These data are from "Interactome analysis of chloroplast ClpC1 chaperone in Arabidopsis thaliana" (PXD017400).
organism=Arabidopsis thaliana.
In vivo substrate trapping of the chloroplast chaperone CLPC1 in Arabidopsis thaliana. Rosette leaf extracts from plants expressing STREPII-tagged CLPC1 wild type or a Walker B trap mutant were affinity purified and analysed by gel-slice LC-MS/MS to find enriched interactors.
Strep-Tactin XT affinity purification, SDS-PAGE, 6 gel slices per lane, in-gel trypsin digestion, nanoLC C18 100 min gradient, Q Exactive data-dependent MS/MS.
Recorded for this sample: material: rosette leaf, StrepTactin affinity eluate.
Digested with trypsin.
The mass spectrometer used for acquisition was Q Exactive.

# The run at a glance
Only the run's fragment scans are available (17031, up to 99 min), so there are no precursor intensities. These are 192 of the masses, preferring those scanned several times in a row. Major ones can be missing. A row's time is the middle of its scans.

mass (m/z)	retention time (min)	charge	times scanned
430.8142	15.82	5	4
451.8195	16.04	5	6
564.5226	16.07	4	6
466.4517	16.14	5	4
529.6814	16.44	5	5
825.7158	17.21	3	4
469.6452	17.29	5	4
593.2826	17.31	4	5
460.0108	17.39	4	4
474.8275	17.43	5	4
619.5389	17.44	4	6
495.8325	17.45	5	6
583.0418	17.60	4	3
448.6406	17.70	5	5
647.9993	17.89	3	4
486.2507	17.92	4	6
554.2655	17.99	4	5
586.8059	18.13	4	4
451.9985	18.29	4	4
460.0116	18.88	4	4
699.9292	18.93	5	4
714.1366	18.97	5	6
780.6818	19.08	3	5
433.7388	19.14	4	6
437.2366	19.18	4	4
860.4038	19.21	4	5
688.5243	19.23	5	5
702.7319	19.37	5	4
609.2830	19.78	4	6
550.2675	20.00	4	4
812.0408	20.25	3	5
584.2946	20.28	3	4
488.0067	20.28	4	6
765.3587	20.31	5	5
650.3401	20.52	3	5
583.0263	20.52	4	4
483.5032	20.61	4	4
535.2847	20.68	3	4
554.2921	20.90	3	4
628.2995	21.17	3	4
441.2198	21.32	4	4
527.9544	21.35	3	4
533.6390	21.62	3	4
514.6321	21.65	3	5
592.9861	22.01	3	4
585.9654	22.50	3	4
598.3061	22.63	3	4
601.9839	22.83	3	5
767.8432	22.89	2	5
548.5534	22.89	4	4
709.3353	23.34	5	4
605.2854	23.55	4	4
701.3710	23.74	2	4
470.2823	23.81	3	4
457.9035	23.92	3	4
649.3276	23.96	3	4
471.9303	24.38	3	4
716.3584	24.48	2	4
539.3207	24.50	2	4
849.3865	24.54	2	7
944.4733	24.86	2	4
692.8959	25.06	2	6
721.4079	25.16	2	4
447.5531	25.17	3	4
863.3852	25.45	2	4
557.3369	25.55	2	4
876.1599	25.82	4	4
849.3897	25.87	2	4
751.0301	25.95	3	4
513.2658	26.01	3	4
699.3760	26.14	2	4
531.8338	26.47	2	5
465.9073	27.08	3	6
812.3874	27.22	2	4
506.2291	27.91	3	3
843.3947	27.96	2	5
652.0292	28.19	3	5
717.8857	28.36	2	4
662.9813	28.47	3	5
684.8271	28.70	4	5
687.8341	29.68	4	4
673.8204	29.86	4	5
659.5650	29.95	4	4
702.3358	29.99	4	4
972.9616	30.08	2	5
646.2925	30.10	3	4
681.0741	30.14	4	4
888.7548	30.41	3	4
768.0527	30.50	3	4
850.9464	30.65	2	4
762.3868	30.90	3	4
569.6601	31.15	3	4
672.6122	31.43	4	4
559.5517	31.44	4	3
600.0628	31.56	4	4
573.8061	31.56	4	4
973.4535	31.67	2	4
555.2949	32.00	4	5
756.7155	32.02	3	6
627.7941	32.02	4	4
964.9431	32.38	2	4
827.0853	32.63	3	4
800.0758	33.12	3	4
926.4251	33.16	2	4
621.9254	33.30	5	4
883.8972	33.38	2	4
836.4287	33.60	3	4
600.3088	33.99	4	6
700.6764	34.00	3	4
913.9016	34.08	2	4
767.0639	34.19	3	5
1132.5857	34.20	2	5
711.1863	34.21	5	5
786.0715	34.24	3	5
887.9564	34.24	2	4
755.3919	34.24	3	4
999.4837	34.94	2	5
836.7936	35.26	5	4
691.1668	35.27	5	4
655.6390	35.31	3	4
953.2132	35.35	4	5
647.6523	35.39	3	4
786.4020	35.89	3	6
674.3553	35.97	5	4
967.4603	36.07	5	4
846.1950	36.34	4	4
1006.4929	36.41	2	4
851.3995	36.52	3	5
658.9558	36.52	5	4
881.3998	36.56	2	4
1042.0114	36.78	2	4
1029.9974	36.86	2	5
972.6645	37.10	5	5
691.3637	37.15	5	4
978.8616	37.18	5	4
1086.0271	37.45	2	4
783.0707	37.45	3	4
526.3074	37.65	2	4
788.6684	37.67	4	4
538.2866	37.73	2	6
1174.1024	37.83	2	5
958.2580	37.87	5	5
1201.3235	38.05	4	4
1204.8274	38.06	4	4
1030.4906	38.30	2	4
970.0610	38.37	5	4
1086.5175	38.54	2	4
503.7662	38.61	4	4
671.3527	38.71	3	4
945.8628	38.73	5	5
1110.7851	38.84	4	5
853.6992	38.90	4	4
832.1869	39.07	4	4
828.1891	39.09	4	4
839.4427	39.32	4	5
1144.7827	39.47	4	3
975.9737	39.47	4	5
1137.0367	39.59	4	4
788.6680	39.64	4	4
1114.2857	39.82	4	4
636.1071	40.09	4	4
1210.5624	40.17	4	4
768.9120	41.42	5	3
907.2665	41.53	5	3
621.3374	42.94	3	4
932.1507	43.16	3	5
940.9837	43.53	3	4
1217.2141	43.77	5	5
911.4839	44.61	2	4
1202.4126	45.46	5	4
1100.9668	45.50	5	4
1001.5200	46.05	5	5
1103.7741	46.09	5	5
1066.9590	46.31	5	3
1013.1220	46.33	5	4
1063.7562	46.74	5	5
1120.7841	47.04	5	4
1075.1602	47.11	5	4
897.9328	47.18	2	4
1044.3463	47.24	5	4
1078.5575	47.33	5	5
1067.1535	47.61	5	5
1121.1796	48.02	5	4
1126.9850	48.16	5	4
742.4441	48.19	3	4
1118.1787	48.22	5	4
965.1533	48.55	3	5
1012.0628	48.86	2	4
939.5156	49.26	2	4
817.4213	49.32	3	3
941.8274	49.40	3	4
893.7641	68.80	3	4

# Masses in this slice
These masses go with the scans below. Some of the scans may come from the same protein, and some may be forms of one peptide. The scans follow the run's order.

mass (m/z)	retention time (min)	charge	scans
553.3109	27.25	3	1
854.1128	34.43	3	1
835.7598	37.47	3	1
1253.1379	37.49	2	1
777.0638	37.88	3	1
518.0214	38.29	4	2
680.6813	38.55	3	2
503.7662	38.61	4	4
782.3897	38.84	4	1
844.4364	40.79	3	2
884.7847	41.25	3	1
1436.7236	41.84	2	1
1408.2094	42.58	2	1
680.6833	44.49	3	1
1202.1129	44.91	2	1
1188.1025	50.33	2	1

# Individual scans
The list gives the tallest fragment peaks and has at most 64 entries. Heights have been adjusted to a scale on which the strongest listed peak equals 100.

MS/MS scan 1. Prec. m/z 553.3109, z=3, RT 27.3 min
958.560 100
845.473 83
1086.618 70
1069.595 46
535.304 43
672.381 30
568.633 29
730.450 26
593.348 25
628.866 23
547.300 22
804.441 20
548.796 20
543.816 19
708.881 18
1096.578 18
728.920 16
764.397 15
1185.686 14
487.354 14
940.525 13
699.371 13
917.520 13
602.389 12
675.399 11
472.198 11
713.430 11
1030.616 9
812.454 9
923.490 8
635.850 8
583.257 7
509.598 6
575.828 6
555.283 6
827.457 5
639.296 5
Proposed sequence: SNLSAVQIDQDLKVK
ID confidence: confident, 99%
Source protein: Magnesium-chelatase subunit ChlI-2, chloroplastic (CHLI2, Q5XF33)
Assigned peaks:
- y8+, 958.560
- y7+, 845.473
- y9+, 1086.618
- y9-NH3+, 1069.595
- y9-NH3++, 535.304
- y12++, 672.381
- y6+, 730.450
- y10++, 593.348
- y11++, 628.866
- y9++, 543.816
- y13++, 728.920
- y10+, 1185.686
- y5+, 602.389
- b6-NH3+, 555.283
- y7-H2O+, 827.457

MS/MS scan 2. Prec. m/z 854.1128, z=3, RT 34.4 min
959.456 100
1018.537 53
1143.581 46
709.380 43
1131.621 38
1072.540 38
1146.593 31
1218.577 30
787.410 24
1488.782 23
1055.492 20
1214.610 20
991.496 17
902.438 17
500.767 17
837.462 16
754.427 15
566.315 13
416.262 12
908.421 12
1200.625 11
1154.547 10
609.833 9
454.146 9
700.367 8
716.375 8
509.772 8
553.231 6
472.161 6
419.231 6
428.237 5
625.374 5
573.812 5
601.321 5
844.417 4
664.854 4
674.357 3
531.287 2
Proposed sequence: (cam)-RVQLAETYLSQAALGDANADAIGR
ID confidence: possible, 60%
Other contenders: RVQLAE(cam)TYLSQAALGDANADAIGR (unlikely, 10%); none of these (unlikely, 30%)
Localization is not certain.
Source protein: Ribulose bisphosphate carboxylase/oxygenase activase, chloroplastic (RCA, P10896), if the peptide is right
Assigned peaks for the first candidate:
- y10+, 959.456
- b8+, 1018.537
- y12+, 1143.581
- b12++, 709.380
- b9+, 1131.621
- y11+, 1072.540
- y8+, 787.410
- b13+, 1488.782
- y13+, 1214.610
- y9+, 902.438
- b8-H2O++, 500.767
- b7-H2O+, 837.462
- b6+, 754.427
- b9++, 566.315
- y4+, 416.262
- b10-H2O+, 1200.625
- b10++, 609.833
- b12-H2O++, 700.367
- y7+, 716.375
- b8++, 509.772
- b7-H2O++, 419.231
- b7++, 428.237
- b5+, 625.374
- b10-NH3++, 601.321
- y17-H2O++, 844.417
- b11-H2O++, 664.854
- y5+, 531.287

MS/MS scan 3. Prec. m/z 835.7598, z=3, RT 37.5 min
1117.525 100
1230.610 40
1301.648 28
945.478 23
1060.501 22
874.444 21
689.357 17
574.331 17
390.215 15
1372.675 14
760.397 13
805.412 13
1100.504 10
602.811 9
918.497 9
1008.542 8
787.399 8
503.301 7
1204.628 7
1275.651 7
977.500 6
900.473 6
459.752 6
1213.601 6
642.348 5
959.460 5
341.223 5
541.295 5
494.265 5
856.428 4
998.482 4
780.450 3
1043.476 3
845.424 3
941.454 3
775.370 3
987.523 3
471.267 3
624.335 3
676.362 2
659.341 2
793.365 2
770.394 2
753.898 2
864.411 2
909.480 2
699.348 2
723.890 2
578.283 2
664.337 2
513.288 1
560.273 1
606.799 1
Proposed sequence: VQLAETYLSQAALGDANADAIGRGT
ID confidence: confident, 99%
Source protein: Ribulose bisphosphate carboxylase/oxygenase activase, chloroplastic (RCA, P10896)
Assigned peaks:
- y12+, 1117.525
- y13+, 1230.610
- y14+, 1301.648
- y10+, 945.478
- y11+, 1060.501
- y9+, 874.444
- y7+, 689.357
- y6+, 574.331
- y4+, 390.215
- y15+, 1372.675
- y8+, 760.397
- b7+, 805.412
- y12-NH3+, 1100.504
- b8+, 918.497
- b7-H2O+, 787.399
- y5+, 503.301
- b11+, 1204.628
- b12+, 1275.651
- b8-H2O+, 900.473
- y13-NH3+, 1213.601
- b6+, 642.348
- b3+, 341.223
- b5+, 541.295
- y9-H2O+, 856.428
- y11-NH3+, 1043.476
- b9-H2O+, 987.523
- b6-H2O+, 624.335
- y13-H2O++, 606.799

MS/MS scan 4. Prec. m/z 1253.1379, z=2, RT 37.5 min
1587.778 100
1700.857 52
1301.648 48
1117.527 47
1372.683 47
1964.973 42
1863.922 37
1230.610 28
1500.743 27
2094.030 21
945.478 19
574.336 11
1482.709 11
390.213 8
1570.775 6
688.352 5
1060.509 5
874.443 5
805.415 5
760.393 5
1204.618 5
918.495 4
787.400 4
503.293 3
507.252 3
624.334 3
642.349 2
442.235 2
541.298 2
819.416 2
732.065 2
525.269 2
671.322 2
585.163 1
Same neutral mass as scan 3, at another charge and at about the same time. Recurring here: scan 3's y8+, y9+, y10+, y11+, y12+, y13+, y14+ and y15+.
Proposed sequence: VQLAETYLSQAALGDANADAIGRGT
ID confidence: confident, 99%
Source protein: Ribulose bisphosphate carboxylase/oxygenase activase, chloroplastic (RCA, P10896)
Assigned peaks:
- y17+, 1587.778
- y18+, 1700.857
- y14+, 1301.648
- y12+, 1117.527
- y15+, 1372.683
- y20+, 1964.973
- y19+, 1863.922
- y13+, 1230.610
- y16+, 1500.743
- y21+, 2094.030
- y10+, 945.478
- y6+, 574.336
- y4+, 390.213
- y11+, 1060.509
- y9+, 874.443
- b7+, 805.415
- y8+, 760.393
- b11+, 1204.618
- b8+, 918.495
- b7-H2O+, 787.400
- y5+, 503.293
- b6-H2O+, 624.334
- b6+, 642.349
- b5+, 541.298

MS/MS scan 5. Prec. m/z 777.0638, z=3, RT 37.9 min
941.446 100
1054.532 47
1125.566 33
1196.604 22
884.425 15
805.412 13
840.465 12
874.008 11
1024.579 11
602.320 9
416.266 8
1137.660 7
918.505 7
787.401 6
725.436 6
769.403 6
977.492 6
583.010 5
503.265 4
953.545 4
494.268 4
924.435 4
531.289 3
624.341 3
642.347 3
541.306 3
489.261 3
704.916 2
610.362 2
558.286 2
Against scan 3, the neutral mass is about 176.09 Da lighter. The peaks in common include scan 3's b5+, b6+, b7+ and b8+. Moved by the same mass: that scan's y11+ to 884.425 (y9+ here), y12+ to 941.446 (y10+ here), y13+ to 1054.532 (y11+ here), y14+ to 1125.566 (y12+ here), y15+ to 1196.604 (y13+ here).
Proposed sequence: VQLAETYLSQAALGD(-h2o)ANADAIGR
ID confidence: possible, 55%
Other contenders: VQLAETYLSQAALGDANAD(-h2o)AIGR (unlikely, 5%); none of these (possible, 40%)
Localization is not certain.
Source protein: Ribulose bisphosphate carboxylase/oxygenase activase, chloroplastic (RCA, P10896), if the peptide is right
Assigned peaks for the first candidate:
- y10+, 941.446
- y11+, 1054.532
- y12+, 1125.566
- y13+, 1196.604
- y9+, 884.425
- b7+, 805.412
- y6+, 602.320
- y4+, 416.266
- b8+, 918.505
- y8+, 787.401
- y8-H2O+, 769.403
- y5+, 531.289
- b6-H2O+, 624.341
- b6+, 642.347
- b5+, 541.306

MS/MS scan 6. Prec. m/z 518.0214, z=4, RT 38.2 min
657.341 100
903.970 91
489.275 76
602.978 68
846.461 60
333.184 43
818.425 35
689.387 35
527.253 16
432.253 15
Proposed sequence: VYDDEVRKFVESLGVE(cam)K
ID confidence: unlikely, 30%
Other contenders: VYDDEVRKFVESLGVEK(cam) (unlikely, 10%); none of these (possible, 60%)
Localization is not certain.
Source protein: Ribulose bisphosphate carboxylase/oxygenase activase, chloroplastic (RCA, P10896), if the peptide is right
Assigned peaks for the first candidate:
- y16+++, 657.341
- y15++, 903.970
- y4+, 489.275
- y15+++, 602.978
- y14++, 846.461
- y2+, 333.184
- y7+, 818.425
- y6+, 689.387
- y3+, 432.253

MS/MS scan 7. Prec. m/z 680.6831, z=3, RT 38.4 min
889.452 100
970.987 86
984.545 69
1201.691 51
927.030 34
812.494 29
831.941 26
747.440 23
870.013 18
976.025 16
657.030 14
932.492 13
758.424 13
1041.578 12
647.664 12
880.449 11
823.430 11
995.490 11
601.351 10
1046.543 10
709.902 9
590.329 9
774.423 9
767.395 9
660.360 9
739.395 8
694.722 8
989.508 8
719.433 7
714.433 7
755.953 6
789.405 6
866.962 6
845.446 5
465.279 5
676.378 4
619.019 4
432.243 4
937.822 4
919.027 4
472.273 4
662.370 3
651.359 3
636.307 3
Proposed sequence: VYDDEVRKFVES(fo)LGVEK
ID confidence: probable, 85%
Other contenders: none of these (unlikely, 15%)
Source protein: Ribulose bisphosphate carboxylase/oxygenase activase, chloroplastic (RCA, P10896)
Assigned peaks:
- y15++, 889.452
- y16++, 970.987
- y14++, 831.941
- y16+++, 647.664
- y15-H2O++, 880.449
- y14-NH3++, 823.430
- y12++, 709.902
- y13++, 774.423
- y6+, 660.360
- y7+, 789.405
- y4+, 432.243
- y11-H2O++, 651.359

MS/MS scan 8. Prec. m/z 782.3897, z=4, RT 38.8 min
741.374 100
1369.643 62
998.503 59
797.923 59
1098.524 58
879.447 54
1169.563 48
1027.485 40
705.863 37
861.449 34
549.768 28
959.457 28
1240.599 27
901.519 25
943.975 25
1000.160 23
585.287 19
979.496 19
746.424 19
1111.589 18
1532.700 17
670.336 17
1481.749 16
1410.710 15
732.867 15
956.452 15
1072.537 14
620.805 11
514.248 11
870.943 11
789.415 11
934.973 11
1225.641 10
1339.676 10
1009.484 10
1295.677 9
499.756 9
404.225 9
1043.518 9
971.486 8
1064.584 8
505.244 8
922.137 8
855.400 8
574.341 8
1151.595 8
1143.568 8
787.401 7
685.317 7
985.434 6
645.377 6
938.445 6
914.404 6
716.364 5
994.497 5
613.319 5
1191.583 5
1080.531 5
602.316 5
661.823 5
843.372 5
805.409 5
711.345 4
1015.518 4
Proposed sequence: AAIEAFHDTAAAAEYIAANNLHDTAAVASAR
ID confidence: confident, 99%
Source protein: Arogenate dehydratase 5, chloroplastic (ADT5, Q9FNJ8)
Assigned peaks:
- y15++, 741.374
- b14+, 1369.643
- y10+, 998.503
- y16++, 797.923
- b11+, 1098.524
- y17++, 879.447
- b12+, 1169.563
- b10+, 1027.485
- y14++, 705.863
- y9+, 861.449
- b11++, 549.768
- b13+, 1240.599
- y18++, 943.975
- b12++, 585.287
- y19++, 979.496
- y8+, 746.424
- y11+, 1111.589
- b15+, 1532.700
- y13++, 670.336
- y15+, 1481.749
- y14+, 1410.710
- y15-NH3++, 732.867
- b9+, 956.452
- b13++, 620.805
- b10++, 514.248
- y17-NH3++, 870.943
- y16-NH3++, 789.415
- y18-H2O++, 934.973
- y12+, 1225.641
- y13+, 1339.676
- b10-H2O+, 1009.484
- y10++, 499.756
- y4+, 404.225
- b10-H2O++, 505.244
- b8+, 855.400
- y6+, 574.341
- b14++, 685.317
- y7+, 645.377
- b9-H2O+, 938.445
- y12++, 613.319
- b11-H2O+, 1080.531
- y13-NH3++, 661.823

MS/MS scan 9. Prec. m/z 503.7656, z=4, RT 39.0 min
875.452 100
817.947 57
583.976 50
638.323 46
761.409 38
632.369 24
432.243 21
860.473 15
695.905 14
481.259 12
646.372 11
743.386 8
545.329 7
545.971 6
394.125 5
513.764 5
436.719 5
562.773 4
Relative to scan 7, the neutral mass is about 27.99 Da lighter. The peaks in common include scan 7's y4+. Shifted by that mass, divided by the ion's charge: that scan's y6+ to 632.369, y7+ to 761.409, y12++ to 695.905, y14++ to 817.947, y15++ to 875.452.
Proposed sequence: VYDDEVRKFVESLGVEK
ID confidence: confident, 99%
Source protein: Ribulose bisphosphate carboxylase/oxygenase activase, chloroplastic (RCA, P10896)
Assigned peaks:
- y15++, 875.452
- y14++, 817.947
- y15+++, 583.976
- y16+++, 638.323
- y7+, 761.409
- y6+, 632.369
- y4+, 432.243
- y8+, 860.473
- y12++, 695.905
- y11++, 646.372
- y7-H2O+, 743.386
- y5+, 545.329
- internal YDD, 394.125

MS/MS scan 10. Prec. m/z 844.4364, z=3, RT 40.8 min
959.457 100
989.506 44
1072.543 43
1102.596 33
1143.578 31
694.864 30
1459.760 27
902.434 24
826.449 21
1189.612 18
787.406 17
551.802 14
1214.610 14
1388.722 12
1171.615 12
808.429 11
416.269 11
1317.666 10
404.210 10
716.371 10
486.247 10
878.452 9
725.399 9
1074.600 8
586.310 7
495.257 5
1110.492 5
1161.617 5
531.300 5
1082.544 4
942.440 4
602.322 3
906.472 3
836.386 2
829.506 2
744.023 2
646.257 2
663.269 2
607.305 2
Proposed sequence: (fo)-RVQLAETYLSQAALGDANADAIGR
ID confidence: possible, 60%
Other contenders: none of these (possible, 40%)
Source protein: Ribulose bisphosphate carboxylase/oxygenase activase, chloroplastic (RCA, P10896), if the peptide is right
Assigned peaks:
- y10+, 959.457
- b8+, 989.506
- y11+, 1072.543
- b9+, 1102.596
- y12+, 1143.578
- b12++, 694.864
- b13+, 1459.760
- y9+, 902.434
- b7+, 826.449
- b10+, 1189.612
- y8+, 787.406
- b9++, 551.802
- y13+, 1214.610
- b12+, 1388.722
- b10-H2O+, 1171.615
- b7-H2O+, 808.429
- y4+, 416.269
- b11+, 1317.666
- y7+, 716.371
- b8-H2O++, 486.247
- b6+, 725.399
- a9+, 1074.600
- b10-H2O++, 586.310
- b8++, 495.257
- y10-NH3+, 942.440
- y6+, 602.322

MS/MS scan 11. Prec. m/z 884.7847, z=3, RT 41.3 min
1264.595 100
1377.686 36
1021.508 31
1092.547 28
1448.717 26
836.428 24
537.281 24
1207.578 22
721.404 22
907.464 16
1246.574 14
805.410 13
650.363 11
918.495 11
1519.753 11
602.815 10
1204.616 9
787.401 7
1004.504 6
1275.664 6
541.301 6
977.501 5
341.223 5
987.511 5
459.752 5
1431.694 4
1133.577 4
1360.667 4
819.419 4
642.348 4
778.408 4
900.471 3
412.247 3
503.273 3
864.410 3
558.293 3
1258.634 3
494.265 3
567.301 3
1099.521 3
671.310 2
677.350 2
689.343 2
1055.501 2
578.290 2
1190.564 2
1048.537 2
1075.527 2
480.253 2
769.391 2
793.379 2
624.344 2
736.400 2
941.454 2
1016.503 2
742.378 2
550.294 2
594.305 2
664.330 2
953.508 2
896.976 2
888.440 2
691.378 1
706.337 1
Compared with scan 4, the neutral mass is about 147.07 Da heavier. Recurring here: scan 4's b5+, b6+, b7+, b8+ and b11+. Moved by the same mass: that scan's y4+ to 537.281 (y5+ here), y5+ to 650.363 (y6+ here), y6+ to 721.404 (y7+ here), y8+ to 907.464 (y9+ here), y9+ to 1021.508 (y10+ here).
Proposed sequence: VQLAETYLSQAALGDANADAIGRGTF
ID confidence: confident, 99%
Source protein: Ribulose bisphosphate carboxylase/oxygenase activase, chloroplastic (RCA, P10896)
Assigned peaks:
- y13+, 1264.595
- y14+, 1377.686
- y10+, 1021.508
- y11+, 1092.547
- y15+, 1448.717
- y8+, 836.428
- y5+, 537.281
- y12+, 1207.578
- y7+, 721.404
- y9+, 907.464
- y13-H2O+, 1246.574
- b7+, 805.410
- y6+, 650.363
- b8+, 918.495
- y16+, 1519.753
- b11+, 1204.616
- b7-H2O+, 787.401
- b12+, 1275.664
- b5+, 541.301
- b3+, 341.223
- b9-H2O+, 987.511
- y15-NH3+, 1431.694
- b10+, 1133.577
- b6+, 642.348
- b12-NH3+, 1258.634
- y14++, 689.343
- y11-NH3+, 1075.527
- y4+, 480.253

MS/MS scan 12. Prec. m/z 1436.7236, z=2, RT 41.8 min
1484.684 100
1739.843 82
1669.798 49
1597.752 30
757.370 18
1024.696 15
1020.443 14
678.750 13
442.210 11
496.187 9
Relative to scan 11, this peptide measures about 220.10 Da heavier. Shifted by that mass: that scan's y5+ to 757.370 (y7+ here), y13+ to 1484.684 (y15+ here), y14+ to 1597.752 (y16+ here), y16+ to 1739.843 (y18+ here).
Proposed sequence: VQLAETYLSQAALGDANADAIGRGTFYG
ID confidence: possible, 60%
Other contenders: none of these (possible, 40%)
Source protein: Ribulose bisphosphate carboxylase/oxygenase activase, chloroplastic (RCA, P10896), if the peptide is right
Assigned peaks:
- y15+, 1484.684
- y18+, 1739.843
- y16+, 1597.752
- y7+, 757.370

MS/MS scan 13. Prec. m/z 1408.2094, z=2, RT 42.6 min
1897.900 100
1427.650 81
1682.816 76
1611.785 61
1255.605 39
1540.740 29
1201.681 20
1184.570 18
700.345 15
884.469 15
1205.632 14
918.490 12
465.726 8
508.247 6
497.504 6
Against scan 11, the neutral mass is about 163.07 Da heavier. Recurring here: that scan's b8+. Moved by the same mass: scan 11's y5+ to 700.345 (y6+ here), y7+ to 884.469 (y8+ here), y10+ to 1184.570 (y11+ here), y11+ to 1255.605 (y12+ here), y13+ to 1427.650 (y14+ here).
Proposed sequence: VQLAETYLSQAALGDANADAIGRGTFY
ID confidence: probable, 90%
Source protein: Ribulose bisphosphate carboxylase/oxygenase activase, chloroplastic (RCA, P10896)
Assigned peaks:
- y19+, 1897.900
- y14+, 1427.650
- y17+, 1682.816
- y16+, 1611.785
- y12+, 1255.605
- y15+, 1540.740
- y11+, 1184.570
- y6+, 700.345
- y8+, 884.469
- b8+, 918.490

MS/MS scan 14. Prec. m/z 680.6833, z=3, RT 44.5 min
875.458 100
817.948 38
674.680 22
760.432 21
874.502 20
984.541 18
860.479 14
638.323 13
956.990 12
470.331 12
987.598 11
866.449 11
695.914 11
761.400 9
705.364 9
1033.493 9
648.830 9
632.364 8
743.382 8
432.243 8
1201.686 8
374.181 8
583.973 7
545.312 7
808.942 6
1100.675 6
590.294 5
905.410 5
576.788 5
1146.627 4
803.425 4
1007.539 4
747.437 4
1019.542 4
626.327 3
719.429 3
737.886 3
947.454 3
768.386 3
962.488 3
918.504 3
Relative to scan 9, the neutral mass is about 27.99 Da heavier. The peaks in common include scan 9's y4+, y6+, y7+, y8+, y12++, y14++, y15++ and y15+++.
Proposed sequence: (fo)-VYDDEVRKFVESLGVEK
ID confidence: probable, 85%
Other contenders: none of these (unlikely, 15%)
Source protein: Ribulose bisphosphate carboxylase/oxygenase activase, chloroplastic (RCA, P10896)
Assigned peaks:
- y15++, 875.458
- y14++, 817.948
- parent-H2O+++, 674.680
- y13++, 760.432
- y8+, 860.479
- y16++, 956.990
- y15-H2O++, 866.449
- y12++, 695.914
- y7+, 761.400
- b8+, 1033.493
- y6+, 632.364
- y7-H2O+, 743.382
- y4+, 432.243
- y15+++, 583.973
- y14-H2O++, 808.942
- b7+, 905.410
- y9+, 1007.539
- b16++, 947.454

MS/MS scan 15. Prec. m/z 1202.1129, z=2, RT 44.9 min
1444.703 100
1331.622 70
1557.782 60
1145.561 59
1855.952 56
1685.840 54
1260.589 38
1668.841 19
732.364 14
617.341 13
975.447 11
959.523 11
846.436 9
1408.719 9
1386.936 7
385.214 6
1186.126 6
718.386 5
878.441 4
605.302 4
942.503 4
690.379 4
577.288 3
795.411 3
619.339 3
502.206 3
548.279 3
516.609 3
Proposed sequence: AAELYGLQILADGIQDDAGNVTR
ID confidence: confident, 99%
Source protein: Arogenate dehydratase 5, chloroplastic (ADT5, Q9FNJ8)
Assigned peaks:
- y14+, 1444.703
- y13+, 1331.622
- y15+, 1557.782
- y11+, 1145.561
- y18+, 1855.952
- y16+, 1685.840
- y12+, 1260.589
- y16-NH3+, 1668.841
- y7+, 732.364
- y6+, 617.341
- y9+, 975.447
- b9+, 959.523
- b8+, 846.436
- b4+, 385.214
- b7+, 718.386
- b6+, 605.302
- b9-NH3+, 942.503
- b5+, 548.279

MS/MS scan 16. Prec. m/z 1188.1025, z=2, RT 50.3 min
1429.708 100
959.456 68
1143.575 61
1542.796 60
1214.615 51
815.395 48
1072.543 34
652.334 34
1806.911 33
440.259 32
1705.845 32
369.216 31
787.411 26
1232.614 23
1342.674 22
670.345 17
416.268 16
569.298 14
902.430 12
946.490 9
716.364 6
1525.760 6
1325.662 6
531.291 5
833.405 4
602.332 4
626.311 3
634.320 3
Proposed sequence: (fo)-VQLAETYLSQAALGDANADAIGR
ID confidence: probable, 90%
Source protein: Ribulose bisphosphate carboxylase/oxygenase activase, chloroplastic (RCA, P10896)
Assigned peaks:
- y15+, 1429.708
- y10+, 959.456
- y12+, 1143.575
- y16+, 1542.796
- y13+, 1214.615
- b7-H2O+, 815.395
- y11+, 1072.543
- b6-H2O+, 652.334
- y18+, 1806.911
- b4+, 440.259
- y17+, 1705.845
- b3+, 369.216
- y8+, 787.411
- b11+, 1232.614
- y14+, 1342.674
- b6+, 670.345
- y4+, 416.268
- b5+, 569.298
- y9+, 902.430
- b8+, 946.490
- y7+, 716.364
- y16-NH3+, 1525.760
- y14-NH3+, 1325.662
- y5+, 531.291
- b7+, 833.405
- y6+, 602.332

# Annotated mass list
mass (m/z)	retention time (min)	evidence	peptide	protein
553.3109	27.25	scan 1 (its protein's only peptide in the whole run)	SNLSAVQIDQDLKVK	CHLI2 (rests on one peptide)
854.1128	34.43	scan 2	(cam)-RVQLAETYLSQAALGDANADAIGR (uncertain)	RCA, if the peptide is right
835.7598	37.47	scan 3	VQLAETYLSQAALGDANADAIGRGT	RCA
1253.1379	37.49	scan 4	VQLAETYLSQAALGDANADAIGRGT	RCA
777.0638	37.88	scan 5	VQLAETYLSQAALGD(-h2o)ANADAIGR (uncertain)	RCA, if the peptide is right
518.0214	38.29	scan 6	VYDDEVRKFVESLGVE(cam)K (only a guess)	RCA, if the peptide is right
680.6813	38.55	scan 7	VYDDEVRKFVES(fo)LGVEK	RCA
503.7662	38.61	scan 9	VYDDEVRKFVESLGVEK	RCA
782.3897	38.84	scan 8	AAIEAFHDTAAAAEYIAANNLHDTAAVASAR	ADT5
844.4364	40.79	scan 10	(fo)-RVQLAETYLSQAALGDANADAIGR (uncertain)	RCA, if the peptide is right
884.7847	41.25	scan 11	VQLAETYLSQAALGDANADAIGRGTF	RCA
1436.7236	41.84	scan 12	VQLAETYLSQAALGDANADAIGRGTFYG (uncertain)	RCA, if the peptide is right
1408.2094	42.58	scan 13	VQLAETYLSQAALGDANADAIGRGTFY	RCA
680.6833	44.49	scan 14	(fo)-VYDDEVRKFVESLGVEK	RCA
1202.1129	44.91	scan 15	AAELYGLQILADGIQDDAGNVTR	ADT5
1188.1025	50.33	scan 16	(fo)-VQLAETYLSQAALGDANADAIGR	RCA

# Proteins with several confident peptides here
- Scans 3, 4, 7, 9, 11, 13, 14 and 16: 5 peptides of Ribulose bisphosphate carboxylase/oxygenase activase, chloroplastic (RCA, P10896). These scans cover residues 352-368 and 410-436 of its 474 residues. Scans 2, 5, 6, 10 and 12 may belong here too.
- Scans 8 and 15: 2 peptides of Arogenate dehydratase 5, chloroplastic (ADT5, Q9FNJ8). These scans cover residues 245-298 of its 425 residues.